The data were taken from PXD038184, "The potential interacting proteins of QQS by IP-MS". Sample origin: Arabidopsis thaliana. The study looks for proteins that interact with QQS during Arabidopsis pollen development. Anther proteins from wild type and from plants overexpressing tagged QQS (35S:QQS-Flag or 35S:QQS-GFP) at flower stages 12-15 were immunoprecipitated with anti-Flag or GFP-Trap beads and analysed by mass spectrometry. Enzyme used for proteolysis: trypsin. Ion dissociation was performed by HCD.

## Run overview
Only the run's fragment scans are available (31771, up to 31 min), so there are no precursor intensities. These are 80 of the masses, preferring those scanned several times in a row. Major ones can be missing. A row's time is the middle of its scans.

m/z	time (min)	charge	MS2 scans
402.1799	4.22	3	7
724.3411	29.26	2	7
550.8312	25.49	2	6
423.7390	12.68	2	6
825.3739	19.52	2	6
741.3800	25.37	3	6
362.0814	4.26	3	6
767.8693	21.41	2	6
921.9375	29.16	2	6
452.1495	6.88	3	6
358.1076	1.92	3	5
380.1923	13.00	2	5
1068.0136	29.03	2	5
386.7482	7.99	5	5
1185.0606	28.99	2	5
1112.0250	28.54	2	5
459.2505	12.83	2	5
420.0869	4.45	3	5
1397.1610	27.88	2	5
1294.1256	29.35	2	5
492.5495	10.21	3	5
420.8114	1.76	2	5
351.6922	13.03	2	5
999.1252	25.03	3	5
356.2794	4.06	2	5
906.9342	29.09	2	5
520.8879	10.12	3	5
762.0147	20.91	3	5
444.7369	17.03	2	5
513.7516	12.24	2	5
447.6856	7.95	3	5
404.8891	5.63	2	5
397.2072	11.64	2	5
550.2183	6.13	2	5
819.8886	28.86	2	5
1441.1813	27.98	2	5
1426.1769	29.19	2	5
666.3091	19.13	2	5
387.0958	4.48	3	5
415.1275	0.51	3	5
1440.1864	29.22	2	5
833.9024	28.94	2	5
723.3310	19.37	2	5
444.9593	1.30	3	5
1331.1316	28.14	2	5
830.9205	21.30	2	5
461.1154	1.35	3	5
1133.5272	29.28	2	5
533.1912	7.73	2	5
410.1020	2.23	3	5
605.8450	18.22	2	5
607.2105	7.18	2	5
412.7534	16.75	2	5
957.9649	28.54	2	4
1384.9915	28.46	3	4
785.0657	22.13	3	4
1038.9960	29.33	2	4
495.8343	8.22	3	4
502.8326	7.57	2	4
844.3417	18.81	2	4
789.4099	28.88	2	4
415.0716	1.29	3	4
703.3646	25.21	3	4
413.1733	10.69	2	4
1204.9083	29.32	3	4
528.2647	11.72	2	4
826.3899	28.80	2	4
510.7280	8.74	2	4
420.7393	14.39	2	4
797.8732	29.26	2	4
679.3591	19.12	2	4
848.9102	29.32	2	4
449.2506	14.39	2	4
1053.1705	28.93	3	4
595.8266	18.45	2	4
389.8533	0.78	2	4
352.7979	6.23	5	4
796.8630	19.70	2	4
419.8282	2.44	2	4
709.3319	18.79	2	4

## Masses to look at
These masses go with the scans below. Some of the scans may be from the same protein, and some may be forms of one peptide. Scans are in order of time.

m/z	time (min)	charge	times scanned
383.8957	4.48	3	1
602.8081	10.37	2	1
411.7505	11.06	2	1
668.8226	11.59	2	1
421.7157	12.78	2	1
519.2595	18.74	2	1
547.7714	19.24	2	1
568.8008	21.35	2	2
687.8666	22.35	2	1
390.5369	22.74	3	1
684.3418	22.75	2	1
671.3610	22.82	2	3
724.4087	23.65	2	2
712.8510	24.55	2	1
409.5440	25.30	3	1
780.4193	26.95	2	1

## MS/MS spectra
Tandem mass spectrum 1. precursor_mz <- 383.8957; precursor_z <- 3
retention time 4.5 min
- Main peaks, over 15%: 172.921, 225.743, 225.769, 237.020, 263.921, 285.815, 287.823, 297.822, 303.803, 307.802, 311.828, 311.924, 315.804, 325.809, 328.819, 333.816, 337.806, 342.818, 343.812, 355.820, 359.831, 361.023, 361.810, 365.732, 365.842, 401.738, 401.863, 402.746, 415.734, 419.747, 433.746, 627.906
Rank 1: no peptide assigned

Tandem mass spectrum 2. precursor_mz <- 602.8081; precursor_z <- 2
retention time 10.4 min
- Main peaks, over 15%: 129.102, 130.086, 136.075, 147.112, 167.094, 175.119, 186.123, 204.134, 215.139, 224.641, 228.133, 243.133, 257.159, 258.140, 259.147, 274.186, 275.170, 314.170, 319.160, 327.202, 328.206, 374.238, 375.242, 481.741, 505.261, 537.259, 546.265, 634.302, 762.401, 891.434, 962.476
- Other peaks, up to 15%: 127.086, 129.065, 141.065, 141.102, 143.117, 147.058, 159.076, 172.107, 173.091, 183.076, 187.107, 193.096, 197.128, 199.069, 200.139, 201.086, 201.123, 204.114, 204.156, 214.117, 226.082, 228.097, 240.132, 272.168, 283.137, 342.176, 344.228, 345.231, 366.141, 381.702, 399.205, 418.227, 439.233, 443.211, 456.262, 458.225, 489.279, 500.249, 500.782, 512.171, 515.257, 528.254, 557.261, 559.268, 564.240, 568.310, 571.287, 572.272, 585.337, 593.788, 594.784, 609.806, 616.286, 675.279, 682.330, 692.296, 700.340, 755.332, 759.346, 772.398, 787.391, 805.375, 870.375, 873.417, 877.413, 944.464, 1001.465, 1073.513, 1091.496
Rank 1: LEAEKESVDGK [confident]
Labelled peaks: y1-18 129.102; y1-17 130.086; y1 147.112; int. EA-28 173.091; int. EA-18 183.076; y2-18 186.123; y2-17 187.107; int. EA 201.086; y2 204.134; a2 215.139; b2 243.133; b3 314.170; y3 319.160; y7^2 381.702; y4 418.227; b4 443.211; int. EAEK 458.225; y9^2 481.741; y5 505.261; y10-18^2 537.259; y10^2 546.265; y6-18 616.286; y6 634.302; b6-18 682.330; b6 700.340; y7 762.401; y8-18 873.417; y8 891.434; y9-18 944.464; y9 962.476; b9 1001.465; y10-18 1073.513

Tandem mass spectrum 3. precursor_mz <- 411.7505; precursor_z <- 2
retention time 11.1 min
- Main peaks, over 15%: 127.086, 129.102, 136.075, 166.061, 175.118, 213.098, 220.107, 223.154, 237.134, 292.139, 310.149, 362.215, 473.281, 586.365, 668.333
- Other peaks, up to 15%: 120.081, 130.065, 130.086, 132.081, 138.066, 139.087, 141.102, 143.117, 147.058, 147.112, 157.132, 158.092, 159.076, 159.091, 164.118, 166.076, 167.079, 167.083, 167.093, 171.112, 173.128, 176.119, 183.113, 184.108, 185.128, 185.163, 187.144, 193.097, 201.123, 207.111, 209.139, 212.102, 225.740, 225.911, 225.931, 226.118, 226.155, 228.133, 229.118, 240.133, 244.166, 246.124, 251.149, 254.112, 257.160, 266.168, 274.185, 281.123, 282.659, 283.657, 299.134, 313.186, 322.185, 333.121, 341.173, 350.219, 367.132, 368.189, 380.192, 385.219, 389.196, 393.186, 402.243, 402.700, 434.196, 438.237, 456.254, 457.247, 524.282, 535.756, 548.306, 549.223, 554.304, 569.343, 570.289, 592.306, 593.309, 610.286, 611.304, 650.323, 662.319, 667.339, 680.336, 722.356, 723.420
Rank 1: VHIAQVR [confident]
Labelled peaks: y1-17 158.092; y1 175.118; a2 209.139; b2 237.134; y2-17 257.160; y2 274.185; int. IAQ 313.186; int. HIA 322.185; b3 350.219; y6^2 362.215; y3-17 385.219; y3 402.243; y4-17 456.254; y4 473.281; y5-17 569.343; y5 586.365; y6 723.420

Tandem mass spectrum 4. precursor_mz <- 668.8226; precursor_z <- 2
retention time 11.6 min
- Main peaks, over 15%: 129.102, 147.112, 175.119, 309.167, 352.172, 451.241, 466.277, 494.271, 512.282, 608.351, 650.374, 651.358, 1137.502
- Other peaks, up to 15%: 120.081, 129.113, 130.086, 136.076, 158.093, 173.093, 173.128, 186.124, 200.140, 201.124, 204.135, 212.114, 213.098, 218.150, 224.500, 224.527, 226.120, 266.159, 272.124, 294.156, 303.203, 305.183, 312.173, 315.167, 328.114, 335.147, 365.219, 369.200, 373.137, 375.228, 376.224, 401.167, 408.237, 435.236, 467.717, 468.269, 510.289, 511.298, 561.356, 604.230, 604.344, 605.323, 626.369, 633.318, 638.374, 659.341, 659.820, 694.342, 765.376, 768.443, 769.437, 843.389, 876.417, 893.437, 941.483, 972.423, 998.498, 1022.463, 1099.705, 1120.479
Rank 1: AKDEQAAEEFAK [confident]
Labelled peaks: Imm-F 120.081; y1-18 129.102; y1-17 130.086; y1 147.112; b2 200.140; y2-17 201.124; y2 218.150; b3 315.167; y3 365.219; precursor-18^2 659.820; y6 694.342; y7 765.376; b8 843.389; y8-17 876.417; y8 893.437; b9 972.423; y9 1022.463; y10-17 1120.479; y10 1137.502

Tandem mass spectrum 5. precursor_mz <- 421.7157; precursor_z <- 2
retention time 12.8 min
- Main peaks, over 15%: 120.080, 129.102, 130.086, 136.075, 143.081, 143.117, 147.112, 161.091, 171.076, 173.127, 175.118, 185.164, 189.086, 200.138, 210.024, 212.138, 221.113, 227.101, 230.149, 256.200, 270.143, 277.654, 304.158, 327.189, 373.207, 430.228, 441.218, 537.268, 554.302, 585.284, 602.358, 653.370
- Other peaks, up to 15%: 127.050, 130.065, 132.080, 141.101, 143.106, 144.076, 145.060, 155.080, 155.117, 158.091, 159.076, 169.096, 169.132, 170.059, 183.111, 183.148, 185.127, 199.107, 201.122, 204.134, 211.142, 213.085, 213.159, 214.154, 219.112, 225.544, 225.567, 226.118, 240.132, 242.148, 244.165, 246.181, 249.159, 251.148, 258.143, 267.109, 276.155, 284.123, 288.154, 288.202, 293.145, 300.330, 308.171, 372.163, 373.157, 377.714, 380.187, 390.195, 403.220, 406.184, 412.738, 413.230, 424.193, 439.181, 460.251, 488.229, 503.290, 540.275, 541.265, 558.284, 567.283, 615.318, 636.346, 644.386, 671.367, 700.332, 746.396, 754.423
Rank 1: [Carbamidomethyl]-SLPDPEK [likely]
Labelled peaks: y1-18 129.102; y1-17 130.086; b1 145.060; y1 147.112; a2 230.149; b2-18 240.132; b2 258.143; y2 276.155; y5^2 293.145; y3 373.207; y4 488.229; y5 585.284

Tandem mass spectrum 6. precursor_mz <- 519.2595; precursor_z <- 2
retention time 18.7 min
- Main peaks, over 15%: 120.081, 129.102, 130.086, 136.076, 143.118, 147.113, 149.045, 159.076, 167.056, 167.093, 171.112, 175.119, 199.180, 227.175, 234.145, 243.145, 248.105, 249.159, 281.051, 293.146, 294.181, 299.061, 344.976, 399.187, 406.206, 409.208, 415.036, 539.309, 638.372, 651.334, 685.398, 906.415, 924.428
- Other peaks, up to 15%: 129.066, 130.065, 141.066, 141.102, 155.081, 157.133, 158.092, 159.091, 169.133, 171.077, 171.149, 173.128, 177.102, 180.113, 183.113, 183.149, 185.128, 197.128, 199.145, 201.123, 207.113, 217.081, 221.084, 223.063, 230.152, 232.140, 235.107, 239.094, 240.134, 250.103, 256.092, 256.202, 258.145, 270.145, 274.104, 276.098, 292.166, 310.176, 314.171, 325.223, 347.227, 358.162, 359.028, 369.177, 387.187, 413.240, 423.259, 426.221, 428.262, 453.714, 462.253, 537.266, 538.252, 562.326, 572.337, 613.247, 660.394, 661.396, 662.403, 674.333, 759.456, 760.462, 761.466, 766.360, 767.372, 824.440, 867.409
Rank 1: IGTDIEDFK [confident]
Labelled peaks: Imm-F 120.081; y1-18 129.102; y1-17 130.086; a2 143.118; y1 147.113; b2 171.112; int. GTD-18 256.092; int. GTD 274.104; y2 294.181; int. DIE 358.162; b4-18 369.177; b4 387.187; y3 409.208; y8-18^2 453.714; y4 538.252; y5 651.334; y6 766.360; y7 867.409; y8-18 906.415; y8 924.428

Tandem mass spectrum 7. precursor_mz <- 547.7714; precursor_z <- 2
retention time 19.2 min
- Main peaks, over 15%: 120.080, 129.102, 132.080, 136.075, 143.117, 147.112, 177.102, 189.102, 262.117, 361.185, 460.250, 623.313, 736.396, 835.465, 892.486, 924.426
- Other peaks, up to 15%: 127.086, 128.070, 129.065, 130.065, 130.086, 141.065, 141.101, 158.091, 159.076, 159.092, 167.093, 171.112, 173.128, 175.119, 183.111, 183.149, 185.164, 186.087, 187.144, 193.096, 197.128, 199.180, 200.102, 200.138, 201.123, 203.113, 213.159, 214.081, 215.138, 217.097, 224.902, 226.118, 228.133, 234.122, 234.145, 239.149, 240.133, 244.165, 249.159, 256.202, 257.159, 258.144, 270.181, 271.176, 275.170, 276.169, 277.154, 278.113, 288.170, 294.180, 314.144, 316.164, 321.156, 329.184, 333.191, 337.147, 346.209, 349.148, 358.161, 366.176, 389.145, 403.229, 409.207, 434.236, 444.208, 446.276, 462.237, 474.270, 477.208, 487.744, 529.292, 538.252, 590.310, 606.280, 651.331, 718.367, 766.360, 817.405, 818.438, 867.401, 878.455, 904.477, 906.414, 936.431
Relative to scan 6, the neutral mass is about 57.02 Da heavier. The peaks in common include scan 6's y1, y2, y3, y4, y5, y6, y7 and y8. Moved by the same mass: that scan's b2 to 228.133, b4 to 444.208.
Rank 1: [Carbamidomethyl]-IGTDIEDFK [likely]
Labelled peaks: Imm-F 120.080; y1-18 129.102; y1-17 130.086; a1 143.117; y1 147.112; b1 171.112; a2 200.138; b2 228.133; y2-18 276.169; y2-17 277.154; y2 294.180; b3 329.184; int. DIE 358.161; y3 409.207; b4 444.208; y4 538.252; y5 651.331; y6 766.360; y7 867.401; y8-18 906.414; y8 924.426

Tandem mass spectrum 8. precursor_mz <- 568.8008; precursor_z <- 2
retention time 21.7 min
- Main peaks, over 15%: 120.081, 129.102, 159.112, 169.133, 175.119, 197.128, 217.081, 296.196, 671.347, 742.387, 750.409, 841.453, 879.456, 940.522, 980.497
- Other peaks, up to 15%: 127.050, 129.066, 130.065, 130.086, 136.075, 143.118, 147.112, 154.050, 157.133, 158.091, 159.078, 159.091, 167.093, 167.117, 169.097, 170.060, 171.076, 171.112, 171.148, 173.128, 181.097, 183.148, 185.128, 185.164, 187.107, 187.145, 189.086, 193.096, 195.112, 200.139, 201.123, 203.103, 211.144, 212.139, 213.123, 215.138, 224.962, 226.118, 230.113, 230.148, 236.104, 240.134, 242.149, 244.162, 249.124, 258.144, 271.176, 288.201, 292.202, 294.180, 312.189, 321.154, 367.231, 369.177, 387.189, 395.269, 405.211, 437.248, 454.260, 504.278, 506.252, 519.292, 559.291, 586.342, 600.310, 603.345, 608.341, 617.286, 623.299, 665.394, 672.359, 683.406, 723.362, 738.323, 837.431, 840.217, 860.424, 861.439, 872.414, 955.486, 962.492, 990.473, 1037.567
Rank 1: [Carbamidomethyl]-VTEFVSELR [probable]
Labelled peaks: Imm-F 120.081; a1 129.102; y1-17 158.091; y1 175.119; a2 230.148; b2-18 240.134; b2 258.144; y2-17 271.176; y2 288.201; b3-18 369.177; b3 387.189; y4 504.278; y5 603.345; y6 750.409; y7-18 861.439; y7 879.456; b8 962.492; y8 980.497

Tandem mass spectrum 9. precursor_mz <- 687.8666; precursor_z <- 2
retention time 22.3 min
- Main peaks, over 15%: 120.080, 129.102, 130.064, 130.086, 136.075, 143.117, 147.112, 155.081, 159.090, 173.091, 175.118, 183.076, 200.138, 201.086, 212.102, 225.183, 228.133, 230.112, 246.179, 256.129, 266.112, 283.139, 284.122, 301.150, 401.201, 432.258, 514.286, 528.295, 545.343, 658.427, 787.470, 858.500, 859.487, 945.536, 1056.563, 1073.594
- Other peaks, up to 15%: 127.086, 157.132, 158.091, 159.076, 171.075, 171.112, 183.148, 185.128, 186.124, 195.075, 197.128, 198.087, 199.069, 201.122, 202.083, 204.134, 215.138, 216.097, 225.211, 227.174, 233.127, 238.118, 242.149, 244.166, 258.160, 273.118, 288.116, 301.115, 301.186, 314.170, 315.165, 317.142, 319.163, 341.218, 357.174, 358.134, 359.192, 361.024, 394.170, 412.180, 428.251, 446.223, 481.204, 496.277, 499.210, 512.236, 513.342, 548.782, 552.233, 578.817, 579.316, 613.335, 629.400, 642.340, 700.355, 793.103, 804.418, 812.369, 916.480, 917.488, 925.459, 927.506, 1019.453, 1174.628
Rank 1: EATQSAEIIWVK [confident]
Labelled peaks: y1-18 129.102; y1-17 130.086; y1 147.112; int. SA 159.076; Imm-W 159.090; a2 173.091; b2-18 183.076; int. QS-18 198.087; b2 201.086; int. TQ-18 212.102; int. QS 216.097; int. II 227.174; int. TQ 230.112; y2 246.179; int. ATQ-18 283.139; b3-18 284.122; int. SAE 288.116; int. ATQ 301.150; int. AEI 314.170; int. TQS 317.142; int. SAEI 401.201; b4-18 412.180; y3 432.258; b5-18 499.210; y9-18^2 528.295; y4 545.343; y10-18^2 578.817; y10-17^2 579.316; y5 658.427; y6 787.470; b8-18 812.369; y7 858.500; b9-18 925.459; y8 945.536; y9-17 1056.563; y9 1073.594; y10 1174.628

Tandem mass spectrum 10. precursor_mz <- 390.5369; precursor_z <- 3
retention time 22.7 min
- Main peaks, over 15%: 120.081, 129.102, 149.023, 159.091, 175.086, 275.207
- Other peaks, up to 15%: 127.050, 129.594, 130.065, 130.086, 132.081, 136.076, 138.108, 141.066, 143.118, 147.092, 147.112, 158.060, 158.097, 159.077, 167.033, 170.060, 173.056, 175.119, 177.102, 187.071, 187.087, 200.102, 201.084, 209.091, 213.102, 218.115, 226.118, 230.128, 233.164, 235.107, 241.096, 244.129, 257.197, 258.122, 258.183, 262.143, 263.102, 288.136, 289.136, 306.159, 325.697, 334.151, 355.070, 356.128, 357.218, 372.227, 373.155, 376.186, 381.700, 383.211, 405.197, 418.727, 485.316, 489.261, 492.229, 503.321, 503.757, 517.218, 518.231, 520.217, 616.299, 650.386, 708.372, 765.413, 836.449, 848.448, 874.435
Rank 1: FWADFIDKK [confident]
Labelled peaks: Imm-F 120.081; y1-18 129.102; y2-17^2 129.594; y1-17 130.086; y2^2 138.108; y1 147.112; int. AD-28 159.077; Imm-W 159.091; int. AD 187.071; int. WA-28 230.128; int. DF-28 235.107; int. DK 244.129; y2-18 257.197; int. WA 258.122; y2-17 258.183; int. DF 263.102; y2 275.207; a2 306.159; y5^2 325.697; b2 334.151; y3-18 372.227; int. DFI 376.186; y6^2 383.211; b3 405.197; y7^2 418.727; y4 503.321; b4 520.217; y5 650.386; y6 765.413; y7 836.449

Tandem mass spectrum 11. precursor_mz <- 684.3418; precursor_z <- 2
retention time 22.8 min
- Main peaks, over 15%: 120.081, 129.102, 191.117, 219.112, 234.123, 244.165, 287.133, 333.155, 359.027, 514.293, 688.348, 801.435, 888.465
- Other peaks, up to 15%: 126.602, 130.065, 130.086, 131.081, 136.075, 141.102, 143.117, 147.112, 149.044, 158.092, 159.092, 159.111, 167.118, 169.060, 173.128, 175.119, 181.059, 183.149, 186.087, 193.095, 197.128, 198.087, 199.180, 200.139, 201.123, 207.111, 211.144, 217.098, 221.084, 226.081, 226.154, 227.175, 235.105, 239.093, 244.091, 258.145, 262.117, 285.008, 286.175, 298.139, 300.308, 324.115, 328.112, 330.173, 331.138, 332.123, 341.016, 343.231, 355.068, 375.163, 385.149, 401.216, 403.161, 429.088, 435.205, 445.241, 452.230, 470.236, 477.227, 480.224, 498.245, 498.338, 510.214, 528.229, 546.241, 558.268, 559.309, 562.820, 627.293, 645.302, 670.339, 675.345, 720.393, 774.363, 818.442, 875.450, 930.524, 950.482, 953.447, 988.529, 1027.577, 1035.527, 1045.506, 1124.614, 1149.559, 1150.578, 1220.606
Rank 1: FANFSIESEVPK [probable]
Labelled peaks: Imm-F 120.081; y1-18 129.102; y1-17 130.086; y1 147.112; int. AN-28 158.092; int. SI-28 173.128; int. AN 186.087; a2 191.117; int. VP 197.128; int. SI 201.123; int. FS-28 207.111; int. FS-18 217.098; b2 219.112; y2-18 226.154; int. NF-28 234.123; int. FS 235.105; y2 244.165; int. NF 262.117; b3 333.155; y3 343.231; y7^2 401.216; a4 452.230; b4 480.224; y5 559.309; y6-18 670.339; precursor-18^2 675.345; y6 688.348; y7 801.435; y8 888.465; y9 1035.527; y10 1149.559; y11 1220.606

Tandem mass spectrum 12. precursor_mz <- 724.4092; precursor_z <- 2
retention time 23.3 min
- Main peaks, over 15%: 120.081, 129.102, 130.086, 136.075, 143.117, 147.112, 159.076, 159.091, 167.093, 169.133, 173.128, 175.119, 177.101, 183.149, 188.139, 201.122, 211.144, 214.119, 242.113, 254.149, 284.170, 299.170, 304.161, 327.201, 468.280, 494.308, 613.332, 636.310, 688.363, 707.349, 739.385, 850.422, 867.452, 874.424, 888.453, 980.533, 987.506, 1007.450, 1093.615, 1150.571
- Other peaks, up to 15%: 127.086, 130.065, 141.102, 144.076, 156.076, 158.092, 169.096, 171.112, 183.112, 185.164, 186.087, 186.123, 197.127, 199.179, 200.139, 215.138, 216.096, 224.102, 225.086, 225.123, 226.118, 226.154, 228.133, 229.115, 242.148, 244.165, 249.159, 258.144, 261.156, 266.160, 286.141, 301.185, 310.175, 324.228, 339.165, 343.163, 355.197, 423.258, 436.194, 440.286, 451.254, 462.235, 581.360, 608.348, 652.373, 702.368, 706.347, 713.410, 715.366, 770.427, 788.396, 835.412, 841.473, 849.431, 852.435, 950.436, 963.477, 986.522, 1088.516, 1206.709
Rank 1: [Carbamidomethyl]-SPLLLQMNPIHK [likely]
Labelled peaks: y1-18 129.102; y1-17 130.086; y1 147.112; a2 214.119; b2-18 224.102; b2 242.113; y2-18 266.160; y2 284.170; int. PLL 324.228; a3 327.201; b3 355.197; a4 440.286; b4 468.280; y4 494.308; b5 581.360; y5 608.348; y11^2 652.373; y6 739.385; y7-17 850.422; y7 867.452; y8 980.533; y9 1093.615; y10 1206.709

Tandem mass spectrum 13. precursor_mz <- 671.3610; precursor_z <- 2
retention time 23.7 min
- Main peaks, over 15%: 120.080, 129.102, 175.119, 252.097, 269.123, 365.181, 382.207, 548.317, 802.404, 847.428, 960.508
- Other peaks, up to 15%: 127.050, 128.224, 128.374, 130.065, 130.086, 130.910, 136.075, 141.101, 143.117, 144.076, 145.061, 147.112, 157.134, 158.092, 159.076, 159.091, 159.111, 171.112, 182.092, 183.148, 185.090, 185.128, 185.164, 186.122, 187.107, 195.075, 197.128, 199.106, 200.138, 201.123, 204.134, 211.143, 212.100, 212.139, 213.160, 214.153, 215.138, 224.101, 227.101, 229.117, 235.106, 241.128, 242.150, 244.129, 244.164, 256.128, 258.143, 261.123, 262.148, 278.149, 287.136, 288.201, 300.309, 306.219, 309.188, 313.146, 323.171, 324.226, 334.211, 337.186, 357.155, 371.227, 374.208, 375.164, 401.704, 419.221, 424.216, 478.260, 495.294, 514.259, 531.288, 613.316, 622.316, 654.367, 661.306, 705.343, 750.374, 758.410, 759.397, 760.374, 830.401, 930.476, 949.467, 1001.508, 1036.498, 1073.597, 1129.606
Rank 1: no peptide assigned

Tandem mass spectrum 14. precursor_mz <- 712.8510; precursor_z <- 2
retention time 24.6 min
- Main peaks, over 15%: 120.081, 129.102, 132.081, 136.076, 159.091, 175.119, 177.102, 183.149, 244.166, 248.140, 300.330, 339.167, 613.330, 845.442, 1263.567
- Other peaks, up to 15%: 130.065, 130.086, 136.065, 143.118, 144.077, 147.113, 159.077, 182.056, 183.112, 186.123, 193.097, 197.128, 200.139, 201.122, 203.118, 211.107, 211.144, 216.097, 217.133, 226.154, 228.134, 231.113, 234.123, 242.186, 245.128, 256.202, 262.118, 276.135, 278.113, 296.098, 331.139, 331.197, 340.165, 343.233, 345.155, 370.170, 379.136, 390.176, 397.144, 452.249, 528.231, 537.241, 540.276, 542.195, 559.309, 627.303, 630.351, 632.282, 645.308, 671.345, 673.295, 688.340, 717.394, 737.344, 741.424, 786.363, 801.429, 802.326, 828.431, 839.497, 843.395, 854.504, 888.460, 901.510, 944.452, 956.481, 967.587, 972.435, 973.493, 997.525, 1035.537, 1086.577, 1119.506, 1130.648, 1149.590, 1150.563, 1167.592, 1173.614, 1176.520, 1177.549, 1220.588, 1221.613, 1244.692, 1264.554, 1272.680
Rank 1: [Carbamidomethyl]-FANFSIESEVPK [unlikely]
Labelled peaks: Imm-F 120.081; y1-18 129.102; y1-17 130.086; y1 147.113; a1 177.102; y2-18 226.154; y2 244.166; a2 248.140; b2 276.135; y3 343.233; b3 390.176; b4 537.241; y5 559.309; y6 688.340; y7 801.429; y8 888.460; y9 1035.537; y10 1149.590

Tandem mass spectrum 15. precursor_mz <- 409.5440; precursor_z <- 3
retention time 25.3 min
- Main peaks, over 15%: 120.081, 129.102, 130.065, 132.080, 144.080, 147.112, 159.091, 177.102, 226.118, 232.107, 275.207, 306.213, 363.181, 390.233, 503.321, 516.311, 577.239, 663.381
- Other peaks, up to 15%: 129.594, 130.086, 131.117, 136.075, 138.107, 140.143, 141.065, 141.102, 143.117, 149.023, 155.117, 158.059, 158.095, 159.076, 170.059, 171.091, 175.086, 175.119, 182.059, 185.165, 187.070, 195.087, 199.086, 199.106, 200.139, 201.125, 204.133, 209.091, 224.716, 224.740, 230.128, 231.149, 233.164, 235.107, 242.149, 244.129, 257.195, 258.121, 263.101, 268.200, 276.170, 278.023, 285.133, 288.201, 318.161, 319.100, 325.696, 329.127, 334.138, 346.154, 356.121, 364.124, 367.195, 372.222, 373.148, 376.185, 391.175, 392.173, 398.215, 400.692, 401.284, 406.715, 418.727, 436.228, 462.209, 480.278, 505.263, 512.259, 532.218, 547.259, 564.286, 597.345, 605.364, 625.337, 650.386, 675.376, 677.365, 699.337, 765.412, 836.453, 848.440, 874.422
Compared with scan 10, this peptide measures about 57.02 Da heavier. Recurring here: scan 10's y2, y2^2, y4, y5, y5^2, y6, y7 and y7^2. Shifted by that mass: scan 10's b2 to 391.175, b3 to 462.209, b4 to 577.239.
Rank 1: [Carbamidomethyl]-FWADFIDKK [likely]
Labelled peaks: Imm-F 120.081; y1-18 129.102; y2-17^2 129.594; y1-17 130.086; y2^2 138.107; y1 147.112; int. AD-28 159.076; Imm-W 159.091; a1 177.102; int. AD 187.070; int. WA-28 230.128; int. DF-28 235.107; int. DK 244.129; y2-18 257.195; int. WA 258.121; int. DF 263.101; y2 275.207; y5^2 325.696; int. ADF 334.138; a2 363.181; y3-18 372.222; int. WAD 373.148; int. DFI 376.185; y3 390.233; b2 391.175; y7^2 418.727; b3 462.209; y4 503.321; b4 577.239; y5 650.386; y6 765.412; y7 836.453

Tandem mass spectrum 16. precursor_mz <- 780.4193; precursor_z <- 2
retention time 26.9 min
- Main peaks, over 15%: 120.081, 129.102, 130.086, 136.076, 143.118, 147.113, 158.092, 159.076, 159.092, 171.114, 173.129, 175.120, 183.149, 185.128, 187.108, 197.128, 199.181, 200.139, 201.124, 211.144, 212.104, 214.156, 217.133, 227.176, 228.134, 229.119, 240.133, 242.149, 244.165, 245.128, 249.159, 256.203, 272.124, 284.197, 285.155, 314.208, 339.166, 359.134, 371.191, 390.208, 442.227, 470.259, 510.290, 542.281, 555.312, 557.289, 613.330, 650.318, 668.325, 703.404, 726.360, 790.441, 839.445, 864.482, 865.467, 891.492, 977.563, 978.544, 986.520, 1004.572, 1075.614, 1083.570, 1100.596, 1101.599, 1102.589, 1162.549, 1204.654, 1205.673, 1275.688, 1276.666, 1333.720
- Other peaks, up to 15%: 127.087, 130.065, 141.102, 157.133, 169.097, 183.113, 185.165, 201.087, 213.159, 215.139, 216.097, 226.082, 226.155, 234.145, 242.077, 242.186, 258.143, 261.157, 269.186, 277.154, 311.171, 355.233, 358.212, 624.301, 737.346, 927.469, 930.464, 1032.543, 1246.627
Rank 1: SLLYPFITDYLSK [confident]
Labelled peaks: Imm-F 120.081; y1-18 129.102; y1-17 130.086; Imm-Y 136.076; y1 147.113; a2 173.129; b2-18 183.113; b2 201.124; y2 234.145; b3 314.208; int. PFI 358.212; y4 510.290; y9^2 542.281; y6 726.360; int. PFITDY 737.346; y7 839.445; y8 986.520; b9-18 1032.543; y9 1083.570; y10 1246.627

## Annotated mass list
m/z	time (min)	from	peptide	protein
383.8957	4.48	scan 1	unlabelled	-
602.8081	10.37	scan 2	LEAEKESVDGK	TSA1
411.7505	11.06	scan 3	VHIAQVR	TSA1
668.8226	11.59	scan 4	AKDEQAAEEFAK	TSA1
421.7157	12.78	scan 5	[Carbamidomethyl]-SLPDPEK (uncertain)	GSTU19, if the peptide is right
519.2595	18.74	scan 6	IGTDIEDFK	FPS1 (or a close relative)
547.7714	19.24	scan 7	[Carbamidomethyl]-IGTDIEDFK (uncertain)	FPS1 (or a close relative), if the peptide is right
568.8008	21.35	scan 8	[Carbamidomethyl]-VTEFVSELR	GSTU19
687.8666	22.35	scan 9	EATQSAEIIWVK	TSA1
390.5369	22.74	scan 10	FWADFIDKK	GSTU19 (or a close relative)
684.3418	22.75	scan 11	FANFSIESEVPK	GSTU19
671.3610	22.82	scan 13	unlabelled	-
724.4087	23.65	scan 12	[Carbamidomethyl]-SPLLLQMNPIHK (uncertain)	GSTU19 (or a close relative), if the peptide is right
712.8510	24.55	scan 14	[Carbamidomethyl]-FANFSIESEVPK (only a guess)	GSTU19, if the peptide is right
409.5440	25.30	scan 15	[Carbamidomethyl]-FWADFIDKK (uncertain)	GSTU19 (or a close relative), if the peptide is right
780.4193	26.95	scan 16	SLLYPFITDYLSK	CCZ1/INTU/HSP4 first Longin domain-containing protein (A0A178W723)

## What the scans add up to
- Scans 2, 3, 4 and 9: 4 peptides of TSK-associating protein 1 (TSA1, F4ICX9). These scans cover residues 640-646, 692-702 and 731-754 of its 759 residues.
- Scans 8, 10 and 11: 3 peptides of Glutathione S-transferase U19 (GSTU19, Q9ZRW8). These scans cover residues 97-105, 170-181 and 205-213 of its 219 residues. 1 of the peptides could also come from a close relative. Scans 5, 12, 14 and 15 may belong here too.